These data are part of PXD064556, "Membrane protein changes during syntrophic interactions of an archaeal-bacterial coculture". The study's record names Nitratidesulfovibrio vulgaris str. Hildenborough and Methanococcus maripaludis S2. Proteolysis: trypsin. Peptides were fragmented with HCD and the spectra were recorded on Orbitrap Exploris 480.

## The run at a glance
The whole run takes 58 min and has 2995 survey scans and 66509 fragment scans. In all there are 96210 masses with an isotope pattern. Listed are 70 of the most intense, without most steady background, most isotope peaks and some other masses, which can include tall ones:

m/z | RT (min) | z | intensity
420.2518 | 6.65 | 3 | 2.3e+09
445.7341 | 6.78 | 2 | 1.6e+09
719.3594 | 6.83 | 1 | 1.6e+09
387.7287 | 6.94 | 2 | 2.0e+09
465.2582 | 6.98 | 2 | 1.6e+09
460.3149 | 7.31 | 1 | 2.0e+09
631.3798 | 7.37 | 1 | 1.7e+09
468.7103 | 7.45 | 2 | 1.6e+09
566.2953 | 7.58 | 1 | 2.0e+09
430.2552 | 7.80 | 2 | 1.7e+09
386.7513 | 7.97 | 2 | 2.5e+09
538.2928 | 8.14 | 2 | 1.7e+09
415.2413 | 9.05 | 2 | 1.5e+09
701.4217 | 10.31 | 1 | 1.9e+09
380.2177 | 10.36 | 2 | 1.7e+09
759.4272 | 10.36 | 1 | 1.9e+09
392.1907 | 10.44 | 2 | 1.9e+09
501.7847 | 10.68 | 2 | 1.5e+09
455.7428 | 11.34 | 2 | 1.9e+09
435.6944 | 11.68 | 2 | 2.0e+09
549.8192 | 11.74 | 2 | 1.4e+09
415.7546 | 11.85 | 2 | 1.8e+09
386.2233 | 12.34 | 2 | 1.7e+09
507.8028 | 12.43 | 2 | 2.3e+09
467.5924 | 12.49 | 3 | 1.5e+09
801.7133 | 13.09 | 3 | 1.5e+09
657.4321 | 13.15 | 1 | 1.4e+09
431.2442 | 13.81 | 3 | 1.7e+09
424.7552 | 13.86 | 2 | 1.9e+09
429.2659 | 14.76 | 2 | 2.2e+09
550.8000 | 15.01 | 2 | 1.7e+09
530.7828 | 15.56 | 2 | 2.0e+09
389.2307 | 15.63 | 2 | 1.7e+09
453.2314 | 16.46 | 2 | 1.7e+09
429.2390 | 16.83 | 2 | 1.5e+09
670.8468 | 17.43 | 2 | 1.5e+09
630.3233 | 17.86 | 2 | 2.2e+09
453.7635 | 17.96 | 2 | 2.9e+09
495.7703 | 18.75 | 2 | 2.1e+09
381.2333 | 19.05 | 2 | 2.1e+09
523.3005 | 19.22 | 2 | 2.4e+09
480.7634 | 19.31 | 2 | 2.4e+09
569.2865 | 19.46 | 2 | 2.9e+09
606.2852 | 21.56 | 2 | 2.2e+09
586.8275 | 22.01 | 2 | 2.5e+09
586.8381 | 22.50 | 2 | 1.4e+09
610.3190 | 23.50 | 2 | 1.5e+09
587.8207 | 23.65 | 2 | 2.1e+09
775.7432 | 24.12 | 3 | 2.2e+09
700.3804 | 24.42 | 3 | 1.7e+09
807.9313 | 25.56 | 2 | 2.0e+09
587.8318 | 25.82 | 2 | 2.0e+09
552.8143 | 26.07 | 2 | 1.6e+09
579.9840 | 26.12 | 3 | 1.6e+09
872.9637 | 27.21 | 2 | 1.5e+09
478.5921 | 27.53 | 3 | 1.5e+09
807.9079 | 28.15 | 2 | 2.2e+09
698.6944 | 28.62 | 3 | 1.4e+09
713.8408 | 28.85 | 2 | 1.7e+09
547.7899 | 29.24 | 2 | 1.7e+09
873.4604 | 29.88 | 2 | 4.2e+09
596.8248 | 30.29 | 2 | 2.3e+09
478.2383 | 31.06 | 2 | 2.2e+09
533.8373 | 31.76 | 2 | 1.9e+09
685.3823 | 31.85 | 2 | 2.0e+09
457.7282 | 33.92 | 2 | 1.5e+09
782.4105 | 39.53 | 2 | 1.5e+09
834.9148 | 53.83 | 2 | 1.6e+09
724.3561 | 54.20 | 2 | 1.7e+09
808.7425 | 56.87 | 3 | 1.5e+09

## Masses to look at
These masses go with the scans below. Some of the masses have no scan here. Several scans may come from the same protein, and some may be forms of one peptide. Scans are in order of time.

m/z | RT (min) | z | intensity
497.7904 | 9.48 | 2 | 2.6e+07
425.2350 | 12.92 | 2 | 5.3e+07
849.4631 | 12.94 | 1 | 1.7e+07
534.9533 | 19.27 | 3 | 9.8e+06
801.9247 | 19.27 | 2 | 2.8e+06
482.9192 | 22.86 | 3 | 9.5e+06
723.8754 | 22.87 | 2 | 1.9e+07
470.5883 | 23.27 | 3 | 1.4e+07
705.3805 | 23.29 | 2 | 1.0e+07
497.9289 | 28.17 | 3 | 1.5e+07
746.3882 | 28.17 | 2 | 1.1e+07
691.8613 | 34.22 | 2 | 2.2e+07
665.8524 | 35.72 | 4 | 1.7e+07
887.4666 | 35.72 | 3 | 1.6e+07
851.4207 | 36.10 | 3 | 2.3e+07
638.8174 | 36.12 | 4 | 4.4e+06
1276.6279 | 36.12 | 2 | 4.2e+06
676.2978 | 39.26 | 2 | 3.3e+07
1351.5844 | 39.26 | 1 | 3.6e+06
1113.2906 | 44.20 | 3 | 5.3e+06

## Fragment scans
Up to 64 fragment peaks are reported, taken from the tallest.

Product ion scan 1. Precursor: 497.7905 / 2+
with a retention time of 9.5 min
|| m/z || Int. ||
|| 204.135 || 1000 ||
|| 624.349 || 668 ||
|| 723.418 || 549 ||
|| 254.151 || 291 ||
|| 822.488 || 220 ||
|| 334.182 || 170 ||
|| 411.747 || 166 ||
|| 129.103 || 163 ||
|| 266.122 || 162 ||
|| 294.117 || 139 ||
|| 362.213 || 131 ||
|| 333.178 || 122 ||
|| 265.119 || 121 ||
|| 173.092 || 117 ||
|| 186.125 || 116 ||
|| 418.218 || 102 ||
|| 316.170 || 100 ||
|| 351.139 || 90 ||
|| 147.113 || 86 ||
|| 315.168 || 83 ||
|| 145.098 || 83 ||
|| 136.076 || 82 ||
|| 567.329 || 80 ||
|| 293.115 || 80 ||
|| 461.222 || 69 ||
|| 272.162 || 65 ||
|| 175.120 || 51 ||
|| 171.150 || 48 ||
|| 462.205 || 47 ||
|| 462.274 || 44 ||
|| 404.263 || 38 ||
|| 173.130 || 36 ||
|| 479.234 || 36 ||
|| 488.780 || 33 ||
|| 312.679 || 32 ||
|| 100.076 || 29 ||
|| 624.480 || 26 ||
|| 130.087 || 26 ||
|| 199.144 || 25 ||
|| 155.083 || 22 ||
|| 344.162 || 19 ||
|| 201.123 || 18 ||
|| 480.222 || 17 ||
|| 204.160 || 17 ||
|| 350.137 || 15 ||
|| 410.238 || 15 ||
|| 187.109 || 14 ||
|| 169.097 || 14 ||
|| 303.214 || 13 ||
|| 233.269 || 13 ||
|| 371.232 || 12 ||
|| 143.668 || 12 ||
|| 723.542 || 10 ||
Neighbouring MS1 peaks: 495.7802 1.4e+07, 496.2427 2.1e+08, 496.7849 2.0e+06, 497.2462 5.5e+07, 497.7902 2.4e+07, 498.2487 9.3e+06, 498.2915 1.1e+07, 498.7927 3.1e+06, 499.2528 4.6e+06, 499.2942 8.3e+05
Peak annotations: 175.120 (y(1) +R), 303.214 (y(2) +K), 404.263 (y(3) +T), 567.329 (y(4) +Y), 624.349 (y(5) +G), 312.679 (y(5)^2+), 723.418 (y(6) +V), 362.213 (y(6)^2+), 822.488 (y(7) +V), 411.747 (y(7)^2+), 462.274 (y(8)^2+ +T), 173.092 (b(2) +AT), 272.162 (b(3) +V), 371.232 (b(4) +V), 155.083 (b(2)-18), 254.151 (b(3)-18), 410.238 (b(5)-18), 145.098 (a(2)), 488.780 (precursor-18^2+), 171.150 (int(VV-28)), 173.130 (int(TV-28)), 199.144 (int(VV)), 201.123 (int(TV)), 265.119 (int(YT)), 136.076 (immonium Y)
Possible sequences:
1. ATVVGYTKR (confidence 0.99)

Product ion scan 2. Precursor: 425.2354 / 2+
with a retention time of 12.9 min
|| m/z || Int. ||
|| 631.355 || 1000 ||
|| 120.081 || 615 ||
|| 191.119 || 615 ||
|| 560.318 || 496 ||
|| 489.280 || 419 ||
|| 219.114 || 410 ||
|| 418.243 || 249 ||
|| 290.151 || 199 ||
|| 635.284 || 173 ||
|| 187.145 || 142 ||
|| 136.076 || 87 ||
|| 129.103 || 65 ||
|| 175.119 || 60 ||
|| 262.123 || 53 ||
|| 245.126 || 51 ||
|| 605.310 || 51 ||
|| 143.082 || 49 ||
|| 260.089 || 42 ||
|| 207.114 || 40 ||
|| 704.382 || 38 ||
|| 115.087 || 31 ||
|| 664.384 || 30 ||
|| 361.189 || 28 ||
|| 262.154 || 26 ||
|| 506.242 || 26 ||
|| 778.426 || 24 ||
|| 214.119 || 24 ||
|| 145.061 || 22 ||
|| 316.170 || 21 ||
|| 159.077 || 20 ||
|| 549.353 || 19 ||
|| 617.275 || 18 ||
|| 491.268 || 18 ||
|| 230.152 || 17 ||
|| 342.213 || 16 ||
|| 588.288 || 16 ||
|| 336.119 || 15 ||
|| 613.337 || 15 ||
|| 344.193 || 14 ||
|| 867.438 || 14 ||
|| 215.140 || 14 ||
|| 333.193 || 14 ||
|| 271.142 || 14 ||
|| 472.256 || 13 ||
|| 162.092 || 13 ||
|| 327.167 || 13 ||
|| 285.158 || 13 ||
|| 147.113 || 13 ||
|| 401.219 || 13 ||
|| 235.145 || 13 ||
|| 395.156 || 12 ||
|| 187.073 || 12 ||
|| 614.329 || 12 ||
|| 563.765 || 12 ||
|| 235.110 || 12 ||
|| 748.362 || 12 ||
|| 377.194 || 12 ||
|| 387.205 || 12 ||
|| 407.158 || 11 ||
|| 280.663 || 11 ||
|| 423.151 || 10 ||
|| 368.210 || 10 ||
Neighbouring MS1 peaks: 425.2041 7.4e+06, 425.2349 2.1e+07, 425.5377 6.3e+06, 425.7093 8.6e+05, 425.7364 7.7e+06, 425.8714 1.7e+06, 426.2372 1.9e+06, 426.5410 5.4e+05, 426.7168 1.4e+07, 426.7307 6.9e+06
Peak annotations: 175.119 (y(1) +R), 262.154 (y(2) +S), 418.243 (y(4) +GV), 489.280 (y(5) +A), 560.318 (y(6) +A), 280.663 (y(6)^2+), 631.355 (y(7) +A), 778.426 (y(8) +F), 219.114 (b(2) +AF), 290.151 (b(3) +A), 361.189 (b(4) +A), 245.126 (y(2)-17), 344.193 (y(3)-17), 401.219 (y(4)-17), 472.256 (y(5)-17), 614.329 (y(7)-17), 191.119 (a(2)), 333.193 (a(4)), 115.087 (int(AA-28)), 143.082 (int(AA)), 214.119 (int(AAA)), 271.142 (int(AAAG)), 120.081 (immonium F)
Possible sequences:
1. AFAAAGVSR (confidence 0.99)

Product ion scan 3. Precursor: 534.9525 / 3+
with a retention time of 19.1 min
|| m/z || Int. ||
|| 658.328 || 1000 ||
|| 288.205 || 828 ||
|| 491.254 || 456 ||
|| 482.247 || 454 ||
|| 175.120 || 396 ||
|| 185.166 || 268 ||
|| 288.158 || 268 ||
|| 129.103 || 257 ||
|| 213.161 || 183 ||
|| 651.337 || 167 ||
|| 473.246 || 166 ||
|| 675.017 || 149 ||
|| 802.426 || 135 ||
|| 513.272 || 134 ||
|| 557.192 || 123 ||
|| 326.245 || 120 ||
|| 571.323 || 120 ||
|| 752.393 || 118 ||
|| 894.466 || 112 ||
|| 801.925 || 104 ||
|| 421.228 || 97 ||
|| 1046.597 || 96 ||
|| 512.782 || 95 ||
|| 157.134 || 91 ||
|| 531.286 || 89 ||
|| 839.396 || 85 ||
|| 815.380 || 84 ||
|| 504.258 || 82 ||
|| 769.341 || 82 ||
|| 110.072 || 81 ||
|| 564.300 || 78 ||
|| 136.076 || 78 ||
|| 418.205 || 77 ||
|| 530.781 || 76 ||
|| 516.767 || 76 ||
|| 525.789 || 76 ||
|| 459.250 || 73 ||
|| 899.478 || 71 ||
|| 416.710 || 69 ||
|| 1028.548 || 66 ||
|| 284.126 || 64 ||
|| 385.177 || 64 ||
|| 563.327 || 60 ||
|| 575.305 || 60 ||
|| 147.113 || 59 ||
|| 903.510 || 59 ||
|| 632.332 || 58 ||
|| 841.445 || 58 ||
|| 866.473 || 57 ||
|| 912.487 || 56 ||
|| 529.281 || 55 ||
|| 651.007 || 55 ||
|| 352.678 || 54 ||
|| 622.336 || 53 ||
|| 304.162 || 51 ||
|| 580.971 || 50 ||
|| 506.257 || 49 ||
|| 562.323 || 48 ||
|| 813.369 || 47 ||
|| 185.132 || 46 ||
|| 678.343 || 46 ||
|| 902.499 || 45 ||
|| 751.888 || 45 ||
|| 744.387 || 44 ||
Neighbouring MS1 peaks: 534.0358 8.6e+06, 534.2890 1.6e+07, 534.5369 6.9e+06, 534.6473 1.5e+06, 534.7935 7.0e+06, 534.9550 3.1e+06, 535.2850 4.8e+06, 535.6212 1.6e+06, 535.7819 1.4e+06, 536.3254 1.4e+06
Peak annotations: 175.120 (y(1) +R), 288.205 (y(2) +I), 571.323 (y(5) +PAD), 1028.548 (y(10)), 575.305 (b(4)), 288.158 (b(4)^2+), 352.678 (b(5)^2+ +E), 416.710 (b(7)^2+ +AG), 473.246 (b(8)^2+ +I), 516.767 (b(9)^2+ +S), 658.328 (b(12)^2+ +PAD), 506.257 (y(10)-17^2+), 815.380 (b(7)-17), 529.281 (precursor-17^3+), 801.925 (precursor^2+), 284.126 (int(PAD)), 802.426 (precursor^2+ isotope)
Possible sequences:
1. RRFDEAGISPADIR (confidence 0.99)

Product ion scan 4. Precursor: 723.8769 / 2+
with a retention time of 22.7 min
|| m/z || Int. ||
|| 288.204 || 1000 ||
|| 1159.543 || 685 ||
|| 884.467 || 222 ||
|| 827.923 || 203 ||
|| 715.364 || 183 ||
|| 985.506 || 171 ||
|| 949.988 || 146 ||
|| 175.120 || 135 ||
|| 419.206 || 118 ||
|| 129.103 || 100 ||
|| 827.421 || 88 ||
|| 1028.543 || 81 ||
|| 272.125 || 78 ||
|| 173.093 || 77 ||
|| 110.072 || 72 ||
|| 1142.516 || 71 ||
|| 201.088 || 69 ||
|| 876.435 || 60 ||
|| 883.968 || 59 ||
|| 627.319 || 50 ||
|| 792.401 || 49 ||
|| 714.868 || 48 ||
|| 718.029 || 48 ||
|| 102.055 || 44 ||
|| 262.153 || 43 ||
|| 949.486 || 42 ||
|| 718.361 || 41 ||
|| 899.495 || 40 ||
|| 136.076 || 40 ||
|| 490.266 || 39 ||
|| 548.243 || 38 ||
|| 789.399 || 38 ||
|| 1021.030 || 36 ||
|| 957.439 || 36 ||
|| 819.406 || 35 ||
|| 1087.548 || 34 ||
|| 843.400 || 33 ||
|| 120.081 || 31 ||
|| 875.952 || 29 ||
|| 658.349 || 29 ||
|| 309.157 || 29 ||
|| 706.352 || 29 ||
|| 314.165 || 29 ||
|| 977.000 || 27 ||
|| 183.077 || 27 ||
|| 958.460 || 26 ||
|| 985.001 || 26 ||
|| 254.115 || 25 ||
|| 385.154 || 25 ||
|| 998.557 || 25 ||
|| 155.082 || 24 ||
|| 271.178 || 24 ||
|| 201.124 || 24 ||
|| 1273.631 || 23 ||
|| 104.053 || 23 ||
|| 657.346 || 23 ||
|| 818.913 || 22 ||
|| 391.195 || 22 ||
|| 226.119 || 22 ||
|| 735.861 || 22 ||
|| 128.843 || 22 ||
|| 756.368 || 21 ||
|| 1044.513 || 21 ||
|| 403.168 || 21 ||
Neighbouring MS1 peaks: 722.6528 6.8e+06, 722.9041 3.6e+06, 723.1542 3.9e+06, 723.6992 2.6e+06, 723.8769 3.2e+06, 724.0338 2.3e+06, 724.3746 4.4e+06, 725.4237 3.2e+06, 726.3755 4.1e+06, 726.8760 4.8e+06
Relative to scan 3, this peptide measures about 156.10 Da lighter. The peaks in common include scan 3's y(1), y(2) and y(10). Shifted by that mass: that scan's b(4) to 419.206 (b(3) here).
Peak annotations: 175.120 (y(1) +R), 288.204 (y(2) +I), 658.349 (y(6)), 899.495 (y(9) +AGI), 1028.543 (y(10) +E), 419.206 (b(3) +RFD), 548.243 (b(4) +E), 789.399 (b(7) +AGI), 876.435 (b(8) +S), 1044.513 (b(10) +PA), 1159.543 (b(11) +D), 271.178 (y(2)-17), 1142.516 (b(11)-17), 714.868 (precursor-18^2+), 715.364 (precursor-17^2+), 201.124 (int(IS)), 102.055 (immonium E), 120.081 (immonium F)
Possible sequences:
1. RFDEAGISPADIR (confidence 0.99)
Likely interfering peptide: EAAMIALRENINSEHVESR (3+, m/z 723.70): 201.088 (b(2)), 262.153 (y(2)), 272.125 (b(3)), 391.195 (y(3)), 403.168 (b(4)), 490.266 (y(4)), 627.319 (y(5)), 756.368 (y(6)), 843.400 (y(7)), 957.439 (y(8))

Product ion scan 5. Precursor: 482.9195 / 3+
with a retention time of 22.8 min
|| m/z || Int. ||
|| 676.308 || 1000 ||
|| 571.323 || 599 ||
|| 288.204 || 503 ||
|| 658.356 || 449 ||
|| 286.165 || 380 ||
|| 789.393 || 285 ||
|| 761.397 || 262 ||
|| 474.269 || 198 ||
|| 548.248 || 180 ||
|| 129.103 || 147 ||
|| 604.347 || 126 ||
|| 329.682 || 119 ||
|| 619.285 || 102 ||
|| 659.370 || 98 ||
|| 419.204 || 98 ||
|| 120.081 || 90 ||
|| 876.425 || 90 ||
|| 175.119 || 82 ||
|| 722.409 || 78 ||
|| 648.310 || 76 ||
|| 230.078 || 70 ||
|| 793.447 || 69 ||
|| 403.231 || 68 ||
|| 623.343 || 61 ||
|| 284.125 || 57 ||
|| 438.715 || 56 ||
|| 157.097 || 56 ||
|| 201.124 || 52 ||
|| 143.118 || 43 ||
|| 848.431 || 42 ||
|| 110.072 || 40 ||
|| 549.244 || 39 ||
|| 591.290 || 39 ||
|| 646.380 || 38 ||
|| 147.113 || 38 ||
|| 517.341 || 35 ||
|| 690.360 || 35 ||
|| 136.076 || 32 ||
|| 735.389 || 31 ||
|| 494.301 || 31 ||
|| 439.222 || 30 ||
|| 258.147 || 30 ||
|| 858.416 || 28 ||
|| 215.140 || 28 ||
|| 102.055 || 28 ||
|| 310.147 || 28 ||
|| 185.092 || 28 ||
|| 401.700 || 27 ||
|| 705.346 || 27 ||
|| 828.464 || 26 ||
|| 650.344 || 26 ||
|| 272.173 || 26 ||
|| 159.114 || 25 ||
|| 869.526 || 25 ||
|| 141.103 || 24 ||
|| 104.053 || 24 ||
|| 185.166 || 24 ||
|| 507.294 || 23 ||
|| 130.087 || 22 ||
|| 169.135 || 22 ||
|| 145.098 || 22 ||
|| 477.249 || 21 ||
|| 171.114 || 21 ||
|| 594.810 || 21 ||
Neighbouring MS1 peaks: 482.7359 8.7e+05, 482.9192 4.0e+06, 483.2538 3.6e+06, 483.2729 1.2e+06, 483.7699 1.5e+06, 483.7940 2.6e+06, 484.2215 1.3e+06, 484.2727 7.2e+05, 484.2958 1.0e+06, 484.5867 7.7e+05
Same neutral mass as scan 4, in a different charge state and at about the same time. Shared peaks include scan 4's b(3), b(4), b(7), b(8), y(1), y(2) and y(6).
Peak annotations: 175.119 (y(1) +R), 288.204 (y(2) +I), 403.231 (y(3) +D), 474.269 (y(4) +A), 571.323 (y(5) +P), 286.165 (y(5)^2+), 658.356 (y(6) +S), 329.682 (y(6)^2+), 828.464 (y(8) +GI), 419.204 (b(3) +RFD), 548.248 (b(4) +E), 619.285 (b(5) +A), 310.147 (b(5)^2+), 676.308 (b(6) +G), 789.393 (b(7) +I), 876.425 (b(8) +S), 438.715 (b(8)^2+), 858.416 (b(8)-18), 591.290 (a(5)), 648.310 (a(6)), 761.397 (a(7)), 848.431 (a(8)), 143.118 (int(GI-28)), 157.097 (int(SP-28)), 171.114 (int(GI)), 185.092 (int(SP)), 201.124 (int(IS)), 258.147 (int(GIS)), 284.125 (int(PAD)), 102.055 (immonium E), 120.081 (immonium F)
Possible sequences:
1. RFDEAGISPADIR (confidence 0.99)

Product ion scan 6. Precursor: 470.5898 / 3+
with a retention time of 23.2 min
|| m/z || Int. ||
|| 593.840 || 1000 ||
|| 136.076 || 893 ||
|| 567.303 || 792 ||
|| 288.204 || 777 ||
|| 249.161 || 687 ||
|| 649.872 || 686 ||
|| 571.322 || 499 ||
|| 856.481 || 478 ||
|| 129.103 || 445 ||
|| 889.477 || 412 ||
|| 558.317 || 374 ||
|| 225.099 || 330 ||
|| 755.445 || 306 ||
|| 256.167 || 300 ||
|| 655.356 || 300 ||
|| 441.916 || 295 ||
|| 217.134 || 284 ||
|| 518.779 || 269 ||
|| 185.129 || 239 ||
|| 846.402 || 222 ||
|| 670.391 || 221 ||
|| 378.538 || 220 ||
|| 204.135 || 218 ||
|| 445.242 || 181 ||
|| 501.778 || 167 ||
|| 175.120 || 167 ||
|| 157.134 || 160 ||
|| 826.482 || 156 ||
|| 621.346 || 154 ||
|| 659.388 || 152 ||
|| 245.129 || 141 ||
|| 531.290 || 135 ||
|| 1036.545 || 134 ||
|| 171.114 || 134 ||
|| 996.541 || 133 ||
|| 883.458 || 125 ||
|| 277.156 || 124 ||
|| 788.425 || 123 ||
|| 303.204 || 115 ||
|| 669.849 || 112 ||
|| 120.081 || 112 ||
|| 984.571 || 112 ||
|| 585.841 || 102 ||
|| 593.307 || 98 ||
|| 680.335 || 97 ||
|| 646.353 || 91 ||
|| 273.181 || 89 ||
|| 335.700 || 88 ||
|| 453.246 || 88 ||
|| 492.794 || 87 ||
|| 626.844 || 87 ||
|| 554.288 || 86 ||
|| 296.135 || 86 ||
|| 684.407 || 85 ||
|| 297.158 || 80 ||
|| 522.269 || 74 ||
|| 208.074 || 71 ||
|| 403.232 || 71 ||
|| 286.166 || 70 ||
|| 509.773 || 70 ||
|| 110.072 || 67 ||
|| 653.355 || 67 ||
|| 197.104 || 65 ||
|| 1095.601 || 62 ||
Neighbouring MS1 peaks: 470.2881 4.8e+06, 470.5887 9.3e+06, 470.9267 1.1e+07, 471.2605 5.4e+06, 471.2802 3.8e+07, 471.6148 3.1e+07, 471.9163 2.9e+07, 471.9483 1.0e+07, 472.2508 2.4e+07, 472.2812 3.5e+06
Peak annotations: 175.120 (y(1) +R), 288.204 (y(2) +L), 403.232 (y(3) +D), 531.290 (y(4) +Q), 659.388 (y(5) +K), 788.425 (y(6) +E), 889.477 (y(7) +T), 445.242 (y(7)^2+), 1036.545 (y(8) +F), 518.779 (y(8)^2+), 567.303 (y(9)^2+ +P), 378.538 (y(9)^3+), 277.156 (b(2) +YL), 509.773 (y(8)-18^2+), 249.161 (a(2)), 120.081 (immonium F), 136.076 (immonium Y)
Possible sequences:
1. YLPFTEKQDLR (confidence 0.99)
Likely interfering peptide: IGASVKPDDILVGK (3+, m/z 471.28): 171.114 (b(2)), 204.135 (y(2)), 303.204 (y(3)), 856.481 (y(8)), 883.458 (b(9)), 984.571 (y(9)), 996.541 (b(10))

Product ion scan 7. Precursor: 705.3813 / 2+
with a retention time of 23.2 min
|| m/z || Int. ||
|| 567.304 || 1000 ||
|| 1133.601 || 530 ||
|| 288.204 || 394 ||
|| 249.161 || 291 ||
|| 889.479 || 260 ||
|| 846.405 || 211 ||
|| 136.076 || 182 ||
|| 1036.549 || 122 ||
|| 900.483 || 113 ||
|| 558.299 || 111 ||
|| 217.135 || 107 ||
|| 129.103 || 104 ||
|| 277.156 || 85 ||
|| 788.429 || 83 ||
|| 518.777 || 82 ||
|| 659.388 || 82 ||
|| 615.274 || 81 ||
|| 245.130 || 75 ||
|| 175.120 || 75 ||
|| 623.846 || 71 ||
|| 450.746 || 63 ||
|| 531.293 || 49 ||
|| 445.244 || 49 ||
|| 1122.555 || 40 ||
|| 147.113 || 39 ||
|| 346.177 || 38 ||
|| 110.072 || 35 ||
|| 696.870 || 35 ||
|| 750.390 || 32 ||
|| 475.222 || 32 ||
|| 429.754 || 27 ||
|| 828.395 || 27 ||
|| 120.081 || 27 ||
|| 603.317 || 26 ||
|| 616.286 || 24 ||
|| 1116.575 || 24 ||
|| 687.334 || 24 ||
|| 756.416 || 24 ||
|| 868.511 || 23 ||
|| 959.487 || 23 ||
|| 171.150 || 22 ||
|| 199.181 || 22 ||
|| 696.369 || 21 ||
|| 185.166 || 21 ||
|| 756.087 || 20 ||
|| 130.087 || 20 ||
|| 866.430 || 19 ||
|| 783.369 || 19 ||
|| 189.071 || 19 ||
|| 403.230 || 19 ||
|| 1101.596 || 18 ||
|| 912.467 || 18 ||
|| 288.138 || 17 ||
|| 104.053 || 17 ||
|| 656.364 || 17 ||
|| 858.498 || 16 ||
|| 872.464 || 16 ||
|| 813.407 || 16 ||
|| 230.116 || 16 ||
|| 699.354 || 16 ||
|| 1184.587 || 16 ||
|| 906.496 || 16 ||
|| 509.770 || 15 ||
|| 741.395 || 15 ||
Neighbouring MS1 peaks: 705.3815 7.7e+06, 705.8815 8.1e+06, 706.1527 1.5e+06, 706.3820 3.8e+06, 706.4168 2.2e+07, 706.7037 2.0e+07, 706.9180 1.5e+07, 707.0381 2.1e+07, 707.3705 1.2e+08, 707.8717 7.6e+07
The same neutral mass as scan 6, at another charge and at about the same time. The peaks in common include scan 6's y(4), y(5), y(6), y(7), y(7)^2+, y(8), y(8)^2+ and y(9)^2+.
Peak annotations: 175.120 (y(1) +R), 288.204 (y(2) +L), 403.230 (y(3) +D), 531.293 (y(4) +Q), 659.388 (y(5) +K), 788.429 (y(6) +E), 889.479 (y(7) +T), 445.244 (y(7)^2+), 1036.549 (y(8) +F), 518.777 (y(8)^2+), 1133.601 (y(9) +P), 567.304 (y(9)^2+), 623.846 (y(10)^2+ +L), 277.156 (b(2) +YL), 1122.555 (b(9)), 509.770 (y(8)-18^2+), 1116.575 (y(9)-17), 558.299 (y(9)-18^2+), 249.161 (a(2)), 696.369 (precursor-18^2+), 696.870 (precursor-17^2+), 217.135 (int(PF-28)), 245.130 (int(PF)), 346.177 (int(PFT)), 475.222 (int(PFTE)), 603.317 (int(PFTEK)), 120.081 (immonium F), 136.076 (immonium Y)
Possible sequences:
1. YLPFTEKQDLR (confidence 0.99)

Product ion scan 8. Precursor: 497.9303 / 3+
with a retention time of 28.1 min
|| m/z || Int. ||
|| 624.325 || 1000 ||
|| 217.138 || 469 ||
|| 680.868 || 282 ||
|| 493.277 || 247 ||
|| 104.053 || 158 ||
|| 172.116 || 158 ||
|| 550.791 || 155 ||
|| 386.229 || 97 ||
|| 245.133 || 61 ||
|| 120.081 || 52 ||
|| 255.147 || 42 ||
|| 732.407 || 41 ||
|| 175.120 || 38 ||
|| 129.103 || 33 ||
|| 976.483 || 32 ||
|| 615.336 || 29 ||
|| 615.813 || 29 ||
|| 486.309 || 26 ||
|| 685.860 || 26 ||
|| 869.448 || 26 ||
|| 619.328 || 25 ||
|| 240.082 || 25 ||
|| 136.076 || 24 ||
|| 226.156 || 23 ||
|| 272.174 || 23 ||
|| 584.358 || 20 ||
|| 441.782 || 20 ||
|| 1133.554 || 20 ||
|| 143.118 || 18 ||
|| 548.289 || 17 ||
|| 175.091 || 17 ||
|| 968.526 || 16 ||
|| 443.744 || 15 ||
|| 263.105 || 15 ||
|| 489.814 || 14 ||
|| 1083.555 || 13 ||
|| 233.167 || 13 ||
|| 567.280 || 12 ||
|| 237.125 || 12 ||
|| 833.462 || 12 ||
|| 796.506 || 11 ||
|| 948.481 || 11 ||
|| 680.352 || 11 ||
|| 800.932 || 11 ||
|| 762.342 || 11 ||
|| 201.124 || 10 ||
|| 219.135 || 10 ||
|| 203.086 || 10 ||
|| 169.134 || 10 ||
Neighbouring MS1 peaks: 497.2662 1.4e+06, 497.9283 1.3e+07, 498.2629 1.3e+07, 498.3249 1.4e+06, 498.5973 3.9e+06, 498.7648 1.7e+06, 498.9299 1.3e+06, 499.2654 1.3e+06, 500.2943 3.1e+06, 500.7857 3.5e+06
Peak annotations: 175.120 (y(1) +R), 272.174 (y(2) +P), 486.309 (y(4) +TL), 386.229 (y(6)^2+ +RE), 443.744 (y(7)^2+ +D), 493.277 (y(8)^2+ +V), 550.791 (y(9)^2+ +D), 624.325 (y(10)^2+ +F), 680.868 (y(11)^2+ +I), 245.133 (b(2) +MI), 255.147 (y(2)-17), 869.448 (y(7)-17), 968.526 (y(8)-17), 1083.555 (y(9)-17), 615.813 (y(10)-17^2+), 217.138 (a(2)), 263.105 (int(FD)), 104.053 (immonium M), 120.081 (immonium F)
Possible sequences:
1. MIFDVDRETLPR (confidence 0.99)

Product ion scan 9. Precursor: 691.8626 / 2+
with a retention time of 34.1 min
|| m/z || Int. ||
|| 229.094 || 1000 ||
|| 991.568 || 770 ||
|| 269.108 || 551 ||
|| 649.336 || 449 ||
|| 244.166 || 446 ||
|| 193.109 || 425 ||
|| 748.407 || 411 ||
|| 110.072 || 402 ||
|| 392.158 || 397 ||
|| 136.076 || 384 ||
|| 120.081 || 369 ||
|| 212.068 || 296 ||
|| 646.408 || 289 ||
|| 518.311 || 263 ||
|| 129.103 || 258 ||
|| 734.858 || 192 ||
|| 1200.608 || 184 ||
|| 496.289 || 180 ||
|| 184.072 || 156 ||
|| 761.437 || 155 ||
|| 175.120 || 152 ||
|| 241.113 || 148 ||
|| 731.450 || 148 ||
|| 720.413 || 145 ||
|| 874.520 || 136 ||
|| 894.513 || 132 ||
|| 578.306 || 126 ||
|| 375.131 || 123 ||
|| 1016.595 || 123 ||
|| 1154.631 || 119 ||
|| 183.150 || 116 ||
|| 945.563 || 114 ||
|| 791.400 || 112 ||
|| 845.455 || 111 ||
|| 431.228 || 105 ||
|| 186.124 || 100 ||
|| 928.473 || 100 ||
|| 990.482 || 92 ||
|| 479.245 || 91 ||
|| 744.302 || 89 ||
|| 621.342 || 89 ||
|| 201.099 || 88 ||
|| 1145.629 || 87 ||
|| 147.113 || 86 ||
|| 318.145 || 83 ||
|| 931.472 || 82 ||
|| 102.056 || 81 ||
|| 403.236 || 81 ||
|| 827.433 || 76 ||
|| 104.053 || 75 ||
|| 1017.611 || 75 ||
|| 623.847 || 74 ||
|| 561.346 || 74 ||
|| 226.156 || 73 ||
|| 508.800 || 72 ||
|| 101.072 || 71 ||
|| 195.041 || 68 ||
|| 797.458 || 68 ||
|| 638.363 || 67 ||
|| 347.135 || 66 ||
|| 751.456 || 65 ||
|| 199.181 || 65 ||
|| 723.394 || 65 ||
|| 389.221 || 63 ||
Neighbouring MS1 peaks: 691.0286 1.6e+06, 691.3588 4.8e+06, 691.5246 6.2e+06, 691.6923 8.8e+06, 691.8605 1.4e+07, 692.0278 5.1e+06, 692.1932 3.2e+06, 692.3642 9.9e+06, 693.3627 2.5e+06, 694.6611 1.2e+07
Peak annotations: 147.113 (y(1) +K), 244.166 (y(2) +P), 561.346 (y(5) +FAV), 731.450 (y(7) +GL), 894.513 (y(8) +Y), 991.568 (y(9) +P), 496.289 (y(9)^2+), 1154.631 (y(10) +Y), 229.094 (b(2) +NN), 392.158 (b(3) +Y), 129.103 (y(1)-18), 226.156 (y(2)-18), 212.068 (b(2)-17), 375.131 (b(3)-17), 201.099 (a(2)), 318.145 (int(PYG)), 389.221 (int(GLFA)), 431.228 (int(PYGL)), 649.336 (int(PYGLFA)), 120.081 (immonium F), 136.076 (immonium Y)
Possible sequences:
1. NNYPYGLFAVPK (confidence 0.99)

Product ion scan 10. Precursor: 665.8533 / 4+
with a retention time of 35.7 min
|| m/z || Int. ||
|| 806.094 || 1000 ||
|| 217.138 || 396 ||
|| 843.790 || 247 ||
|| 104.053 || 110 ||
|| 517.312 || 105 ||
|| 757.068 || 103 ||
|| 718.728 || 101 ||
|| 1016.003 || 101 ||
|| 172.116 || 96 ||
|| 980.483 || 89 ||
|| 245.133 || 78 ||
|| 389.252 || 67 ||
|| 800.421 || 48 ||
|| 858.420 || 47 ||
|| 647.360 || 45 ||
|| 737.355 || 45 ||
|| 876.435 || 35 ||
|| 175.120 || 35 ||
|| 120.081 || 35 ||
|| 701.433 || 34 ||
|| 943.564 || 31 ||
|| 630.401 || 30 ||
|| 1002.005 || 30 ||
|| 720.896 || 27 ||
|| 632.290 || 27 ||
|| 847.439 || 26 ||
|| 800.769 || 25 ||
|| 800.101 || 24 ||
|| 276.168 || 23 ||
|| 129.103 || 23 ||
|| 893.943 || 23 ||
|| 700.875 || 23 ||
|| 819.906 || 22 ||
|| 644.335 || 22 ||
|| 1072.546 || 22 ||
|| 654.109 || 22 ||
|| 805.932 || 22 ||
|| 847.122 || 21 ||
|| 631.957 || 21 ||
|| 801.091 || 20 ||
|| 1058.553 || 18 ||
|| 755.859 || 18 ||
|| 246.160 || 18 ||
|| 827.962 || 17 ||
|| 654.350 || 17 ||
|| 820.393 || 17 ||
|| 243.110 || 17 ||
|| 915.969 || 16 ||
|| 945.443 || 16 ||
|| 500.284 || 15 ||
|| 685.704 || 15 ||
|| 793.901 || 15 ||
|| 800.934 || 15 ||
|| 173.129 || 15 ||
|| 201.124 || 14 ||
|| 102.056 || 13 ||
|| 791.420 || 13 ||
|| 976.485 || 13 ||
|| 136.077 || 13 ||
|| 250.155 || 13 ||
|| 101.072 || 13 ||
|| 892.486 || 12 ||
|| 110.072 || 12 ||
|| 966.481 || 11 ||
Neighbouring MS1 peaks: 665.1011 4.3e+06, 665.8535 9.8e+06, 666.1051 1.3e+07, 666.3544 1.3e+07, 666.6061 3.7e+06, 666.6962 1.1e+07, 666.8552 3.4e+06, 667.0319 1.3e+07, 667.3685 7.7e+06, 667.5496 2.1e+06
Peak annotations: 175.120 (y(1) +R), 276.168 (y(2) +T), 389.252 (y(3) +L), 517.312 (y(4) +Q), 630.401 (y(5) +L), 701.433 (y(6) +A), 943.564 (y(8) +LE), 720.896 (y(12)^2+), 827.962 (y(14)^2+ +TL), 892.486 (y(15)^2+ +E), 647.360 (y(16)^3+ +R), 685.704 (y(17)^3+ +D), 718.728 (y(18)^3+ +V), 757.068 (y(19)^3+ +D), 806.094 (y(20)^3+ +F), 843.790 (y(21)^3+ +I), 245.133 (b(2) +MI), 915.969 (b(15)^2+), 980.483 (b(16)^2+ +E), 1016.003 (b(17)^2+ +A), 1072.546 (b(18)^2+ +L), 500.284 (y(4)-17), 250.155 (y(4)-18^2+), 217.138 (a(2)), 101.072 (immonium Q), 102.056 (immonium E), 104.053 (immonium M), 120.081 (immonium F)
Possible sequences:
1. MIFDVDRETLPREDLEALQLTR (confidence 0.99)

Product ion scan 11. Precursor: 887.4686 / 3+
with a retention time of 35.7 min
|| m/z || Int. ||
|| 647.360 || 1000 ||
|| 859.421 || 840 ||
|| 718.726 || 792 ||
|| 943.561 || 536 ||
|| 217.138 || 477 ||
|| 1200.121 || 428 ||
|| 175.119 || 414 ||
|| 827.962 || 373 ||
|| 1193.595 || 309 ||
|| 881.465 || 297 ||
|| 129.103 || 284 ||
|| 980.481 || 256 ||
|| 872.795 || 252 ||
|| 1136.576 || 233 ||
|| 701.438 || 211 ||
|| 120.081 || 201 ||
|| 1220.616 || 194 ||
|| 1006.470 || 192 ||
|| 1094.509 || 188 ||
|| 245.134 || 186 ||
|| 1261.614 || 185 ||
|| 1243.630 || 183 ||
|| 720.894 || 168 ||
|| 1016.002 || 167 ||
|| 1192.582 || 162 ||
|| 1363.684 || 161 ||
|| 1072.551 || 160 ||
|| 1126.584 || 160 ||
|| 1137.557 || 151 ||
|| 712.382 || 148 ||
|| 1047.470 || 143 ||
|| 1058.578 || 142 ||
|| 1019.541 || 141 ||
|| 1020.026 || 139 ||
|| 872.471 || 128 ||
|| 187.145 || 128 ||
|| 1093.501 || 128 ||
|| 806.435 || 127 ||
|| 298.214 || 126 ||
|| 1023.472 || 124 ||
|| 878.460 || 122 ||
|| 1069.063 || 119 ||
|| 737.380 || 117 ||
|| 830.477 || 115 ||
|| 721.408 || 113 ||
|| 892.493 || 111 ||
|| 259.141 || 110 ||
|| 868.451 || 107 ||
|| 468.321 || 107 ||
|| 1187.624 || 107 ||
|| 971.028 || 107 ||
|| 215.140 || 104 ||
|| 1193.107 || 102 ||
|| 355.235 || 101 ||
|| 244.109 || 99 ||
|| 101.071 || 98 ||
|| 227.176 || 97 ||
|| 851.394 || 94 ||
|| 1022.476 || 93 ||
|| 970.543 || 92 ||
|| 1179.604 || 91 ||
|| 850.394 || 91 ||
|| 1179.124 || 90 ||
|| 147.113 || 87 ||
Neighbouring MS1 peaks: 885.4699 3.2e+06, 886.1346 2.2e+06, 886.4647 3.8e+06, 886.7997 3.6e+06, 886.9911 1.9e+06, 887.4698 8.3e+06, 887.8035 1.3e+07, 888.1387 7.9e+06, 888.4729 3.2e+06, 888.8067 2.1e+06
Same neutral mass as scan 10, in a different charge state and at about the same time. Shared peaks include scan 10's b(17)^2+, b(18)^2+, y(1), y(6), y(8), y(12)^2+, y(14)^2+ and y(15)^2+.
Peak annotations: 175.119 (y(1) +R), 701.438 (y(6)), 830.477 (y(7) +E), 943.561 (y(8) +L), 1058.578 (y(9) +D), 1187.624 (y(10) +E), 720.894 (y(12)^2+ +PR), 827.962 (y(14)^2+ +TL), 892.493 (y(15)^2+ +E), 970.543 (y(16)^2+ +R), 245.134 (b(2) +MI), 1006.470 (b(8)), 1220.616 (b(10) +TL), 737.380 (b(12)^2+ +PR), 859.421 (b(14)^2+ +ED), 980.481 (b(16)^2+ +LE), 1016.002 (b(17)^2+ +A), 1072.551 (b(18)^2+ +L), 1136.576 (b(19)^2+ +Q), 1193.107 (b(20)^2+ +L), 1243.630 (b(21)^2+ +T), 259.141 (y(2)-17), 712.382 (y(12)-17^2+), 1019.541 (y(17)-17^2+), 1069.063 (y(18)-17^2+), 1126.584 (y(19)-17^2+), 1200.121 (y(20)-17^2+), 850.394 (b(14)-18^2+), 217.138 (a(2)), 881.465 (precursor-18^3+), 187.145 (int(TL-28)), 215.140 (int(TL)), 355.235 (int(LQL)), 101.071 (immonium Q), 120.081 (immonium F)
Possible sequences:
1. MIFDVDRETLPREDLEALQLTR (confidence 0.99)
Likely interfering peptide: LIAIGIVAATGDETATEK (2+, m/z 886.99): 147.113 (y(1)), 227.176 (b(2)), 298.214 (b(3)), 468.321 (b(5)), 1093.501 (y(11)), 1192.582 (y(12))

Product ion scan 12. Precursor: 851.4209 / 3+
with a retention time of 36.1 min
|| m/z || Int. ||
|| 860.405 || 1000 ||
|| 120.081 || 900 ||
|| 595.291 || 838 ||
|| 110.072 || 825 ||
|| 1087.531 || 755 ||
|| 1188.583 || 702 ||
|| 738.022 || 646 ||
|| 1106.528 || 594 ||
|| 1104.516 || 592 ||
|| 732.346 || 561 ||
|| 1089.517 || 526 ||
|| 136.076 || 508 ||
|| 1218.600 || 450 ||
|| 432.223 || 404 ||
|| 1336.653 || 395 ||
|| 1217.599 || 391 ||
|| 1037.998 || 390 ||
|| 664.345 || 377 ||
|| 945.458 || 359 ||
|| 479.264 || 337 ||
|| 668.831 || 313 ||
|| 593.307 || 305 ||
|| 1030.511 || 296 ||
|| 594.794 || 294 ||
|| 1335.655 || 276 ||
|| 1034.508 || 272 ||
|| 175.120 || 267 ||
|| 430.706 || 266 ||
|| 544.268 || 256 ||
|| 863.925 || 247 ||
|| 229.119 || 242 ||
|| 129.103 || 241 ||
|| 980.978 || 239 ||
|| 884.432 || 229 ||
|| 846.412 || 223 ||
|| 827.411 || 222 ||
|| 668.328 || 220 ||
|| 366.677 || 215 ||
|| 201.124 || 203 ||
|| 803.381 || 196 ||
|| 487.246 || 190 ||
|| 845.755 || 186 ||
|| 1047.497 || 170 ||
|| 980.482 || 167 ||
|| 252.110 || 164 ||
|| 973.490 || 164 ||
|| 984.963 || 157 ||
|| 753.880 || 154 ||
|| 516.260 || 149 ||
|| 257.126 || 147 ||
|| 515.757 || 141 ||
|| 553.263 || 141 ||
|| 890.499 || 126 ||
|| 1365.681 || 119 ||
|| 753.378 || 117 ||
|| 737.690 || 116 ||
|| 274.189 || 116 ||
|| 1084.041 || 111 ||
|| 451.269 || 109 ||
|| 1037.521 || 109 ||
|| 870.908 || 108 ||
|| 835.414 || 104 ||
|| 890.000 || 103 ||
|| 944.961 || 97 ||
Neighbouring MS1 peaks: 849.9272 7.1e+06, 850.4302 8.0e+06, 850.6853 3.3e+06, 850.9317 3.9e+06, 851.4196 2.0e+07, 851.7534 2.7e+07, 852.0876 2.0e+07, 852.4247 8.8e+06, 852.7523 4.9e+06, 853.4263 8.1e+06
Peak annotations: 175.120 (y(1) +R), 432.223 (y(4) +GAE), 595.291 (y(5) +Y), 732.346 (y(6) +H), 366.677 (y(6)^2+), 803.381 (y(7) +A), 860.405 (y(8) +G), 430.706 (y(8)^2+), 973.490 (y(9) +L), 487.246 (y(9)^2+), 1030.511 (y(10) +G), 515.757 (y(10)^2+), 1087.531 (y(11) +G), 544.268 (y(11)^2+), 1188.583 (y(12) +T), 594.794 (y(12)^2+), 1335.655 (y(13) +F), 668.328 (y(13)^2+), 753.378 (y(15)^2+ +GL), 944.961 (y(18)^2+ +YGY), 980.482 (y(19)^2+ +A), 737.690 (y(21)^3+ +HN), 229.119 (b(2) +DL), 479.264 (b(4) +IH), 593.307 (b(5) +N), 664.345 (b(6) +A), 827.411 (b(7) +Y), 884.432 (b(8) +G), 1047.497 (b(9) +Y), 1104.516 (b(10) +G), 1217.599 (b(11) +L), 201.124 (a(2)), 451.269 (a(4)), 252.110 (int(HN)), 110.072 (immonium H), 120.081 (immonium F), 136.076 (immonium Y), 516.260 (y(10)^2+ isotope), 668.831 (y(13)^2+ isotope), 753.880 (y(15)^2+ isotope), 980.978 (y(19)^2+ isotope), 1218.600 (b(11) isotope), 1336.653 (y(13) isotope)
Possible sequences:
1. DLIHNAYGYGLFTGGLGAHYGAER (confidence 0.99)

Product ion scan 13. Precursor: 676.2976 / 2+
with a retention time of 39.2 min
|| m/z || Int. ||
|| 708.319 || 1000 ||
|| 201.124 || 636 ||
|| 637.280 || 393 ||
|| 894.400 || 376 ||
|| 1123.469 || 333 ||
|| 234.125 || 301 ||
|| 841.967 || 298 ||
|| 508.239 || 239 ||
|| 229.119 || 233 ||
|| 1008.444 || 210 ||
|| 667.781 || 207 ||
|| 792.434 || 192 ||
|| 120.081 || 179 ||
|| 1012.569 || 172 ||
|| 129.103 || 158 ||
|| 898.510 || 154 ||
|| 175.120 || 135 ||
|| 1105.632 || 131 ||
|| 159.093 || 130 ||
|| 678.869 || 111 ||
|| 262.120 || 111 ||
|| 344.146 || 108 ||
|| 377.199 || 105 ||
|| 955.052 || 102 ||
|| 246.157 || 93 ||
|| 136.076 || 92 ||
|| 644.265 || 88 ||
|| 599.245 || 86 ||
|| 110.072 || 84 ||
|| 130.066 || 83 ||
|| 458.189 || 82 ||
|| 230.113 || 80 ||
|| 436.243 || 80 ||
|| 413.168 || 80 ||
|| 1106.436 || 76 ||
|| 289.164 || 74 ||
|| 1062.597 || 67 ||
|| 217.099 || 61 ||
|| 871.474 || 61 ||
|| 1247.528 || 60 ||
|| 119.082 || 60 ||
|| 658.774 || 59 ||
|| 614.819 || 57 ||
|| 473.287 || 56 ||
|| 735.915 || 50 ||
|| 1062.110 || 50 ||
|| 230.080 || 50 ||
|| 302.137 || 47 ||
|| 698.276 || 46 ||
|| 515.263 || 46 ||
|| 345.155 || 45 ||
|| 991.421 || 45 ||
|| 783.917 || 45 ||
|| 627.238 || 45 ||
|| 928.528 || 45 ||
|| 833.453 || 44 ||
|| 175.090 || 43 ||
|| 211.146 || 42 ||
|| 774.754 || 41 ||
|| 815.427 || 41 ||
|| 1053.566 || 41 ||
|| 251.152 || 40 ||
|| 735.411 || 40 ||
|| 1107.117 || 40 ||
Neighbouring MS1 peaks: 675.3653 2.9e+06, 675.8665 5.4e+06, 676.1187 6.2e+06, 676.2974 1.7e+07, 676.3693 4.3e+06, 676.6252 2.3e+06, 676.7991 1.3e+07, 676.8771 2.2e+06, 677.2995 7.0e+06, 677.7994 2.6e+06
Peak annotations: 175.120 (y(1) +R), 246.157 (y(2) +A), 377.199 (y(3) +M), 508.239 (y(4) +M), 637.280 (y(5) +E), 708.319 (y(6) +A), 894.400 (y(7) +W), 1008.444 (y(8) +N), 1123.469 (y(9) +D), 229.119 (b(2) +DL), 344.146 (b(3) +D), 458.189 (b(4) +N), 644.265 (b(5) +W), 1106.436 (b(9)), 991.421 (y(8)-17), 627.238 (b(5)-17), 698.276 (b(6)-17), 201.124 (a(2)), 667.781 (precursor-17^2+), 230.080 (int(DN)), 159.093 (immonium W)
Possible sequences:
1. DLDNWAEMMAR (confidence 0.99)

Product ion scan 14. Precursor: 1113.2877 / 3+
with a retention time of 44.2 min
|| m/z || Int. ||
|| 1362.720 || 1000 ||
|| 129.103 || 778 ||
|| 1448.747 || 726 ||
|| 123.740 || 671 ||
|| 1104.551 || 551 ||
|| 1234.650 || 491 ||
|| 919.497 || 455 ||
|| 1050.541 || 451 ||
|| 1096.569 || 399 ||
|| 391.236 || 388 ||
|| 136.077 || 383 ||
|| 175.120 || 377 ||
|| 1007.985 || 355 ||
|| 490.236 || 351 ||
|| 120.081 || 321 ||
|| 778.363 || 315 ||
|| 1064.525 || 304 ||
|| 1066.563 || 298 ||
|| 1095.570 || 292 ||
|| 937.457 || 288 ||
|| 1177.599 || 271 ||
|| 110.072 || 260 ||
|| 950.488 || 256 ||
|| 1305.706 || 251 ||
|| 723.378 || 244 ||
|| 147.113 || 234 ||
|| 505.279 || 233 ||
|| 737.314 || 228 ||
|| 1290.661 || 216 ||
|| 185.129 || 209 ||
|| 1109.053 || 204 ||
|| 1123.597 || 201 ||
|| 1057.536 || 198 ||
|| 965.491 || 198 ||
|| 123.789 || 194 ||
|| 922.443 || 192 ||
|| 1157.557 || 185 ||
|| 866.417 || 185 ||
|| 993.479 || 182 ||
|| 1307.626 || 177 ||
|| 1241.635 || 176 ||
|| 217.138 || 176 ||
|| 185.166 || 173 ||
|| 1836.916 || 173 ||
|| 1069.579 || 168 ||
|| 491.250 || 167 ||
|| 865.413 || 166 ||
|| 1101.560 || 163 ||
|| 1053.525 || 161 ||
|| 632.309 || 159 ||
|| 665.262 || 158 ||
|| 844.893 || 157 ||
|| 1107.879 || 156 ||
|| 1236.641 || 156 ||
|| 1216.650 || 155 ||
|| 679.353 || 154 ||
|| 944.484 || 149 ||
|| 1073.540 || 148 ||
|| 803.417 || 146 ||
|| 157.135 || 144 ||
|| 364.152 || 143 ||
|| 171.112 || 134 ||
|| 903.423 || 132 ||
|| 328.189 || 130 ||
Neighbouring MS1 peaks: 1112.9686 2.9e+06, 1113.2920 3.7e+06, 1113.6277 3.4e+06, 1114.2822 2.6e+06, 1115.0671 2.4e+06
Peak annotations: none made
Possible sequences: not identified
A peptide near this m/z would explain some peaks: LVDYMDKGAAIIATEMNPFK (2+, m/z 1114.07): 147.113 (y(1)), 328.189 (b(3)), 391.236 (y(3)), 491.250 (b(4)), 505.279 (y(4)), 737.314 (b(6)), 865.413 (b(7)), 1177.599 (b(11)), 1234.650 (y(11))

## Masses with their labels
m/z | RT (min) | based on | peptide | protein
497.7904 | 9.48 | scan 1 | ATVVGYTKR | paaK-2
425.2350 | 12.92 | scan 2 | AFAAAGVSR | paaK-2
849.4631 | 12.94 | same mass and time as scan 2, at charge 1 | AFAAAGVSR | paaK-2
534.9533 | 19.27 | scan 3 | RRFDEAGISPADIR | paaK-2
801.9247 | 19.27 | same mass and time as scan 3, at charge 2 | RRFDEAGISPADIR | paaK-2
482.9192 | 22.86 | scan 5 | RFDEAGISPADIR | paaK-2
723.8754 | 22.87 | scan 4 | RFDEAGISPADIR | paaK-2
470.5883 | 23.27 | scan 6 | YLPFTEKQDLR | paaK-2
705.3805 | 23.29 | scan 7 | YLPFTEKQDLR | paaK-2
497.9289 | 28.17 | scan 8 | MIFDVDRETLPR | paaK-2
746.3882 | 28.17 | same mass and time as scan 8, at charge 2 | MIFDVDRETLPR | paaK-2
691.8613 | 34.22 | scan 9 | NNYPYGLFAVPK | paaK-2
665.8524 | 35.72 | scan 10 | MIFDVDRETLPREDLEALQLTR | paaK-2
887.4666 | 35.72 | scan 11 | MIFDVDRETLPREDLEALQLTR | paaK-2
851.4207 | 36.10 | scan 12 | DLIHNAYGYGLFTGGLGAHYGAER | paaK-2
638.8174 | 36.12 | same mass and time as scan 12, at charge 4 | DLIHNAYGYGLFTGGLGAHYGAER | paaK-2
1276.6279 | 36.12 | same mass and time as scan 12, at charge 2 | DLIHNAYGYGLFTGGLGAHYGAER | paaK-2
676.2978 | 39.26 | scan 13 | DLDNWAEMMAR | paaK-2
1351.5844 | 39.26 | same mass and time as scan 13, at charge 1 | DLDNWAEMMAR | paaK-2
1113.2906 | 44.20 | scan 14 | unknown | -

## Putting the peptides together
- Scans 1, 2, 3, 4, 5, 6, 7, 8, 9, 10, 11, 12 and 13: 10 peptides of Phenylacetate-coenzyme A ligase (paaK-2, Q72BM0, Nitratidesulfovibrio vulgaris). These scans cover residues 1-22, 39-52, 59-81, 97-125 and 127-150 of its 435 residues.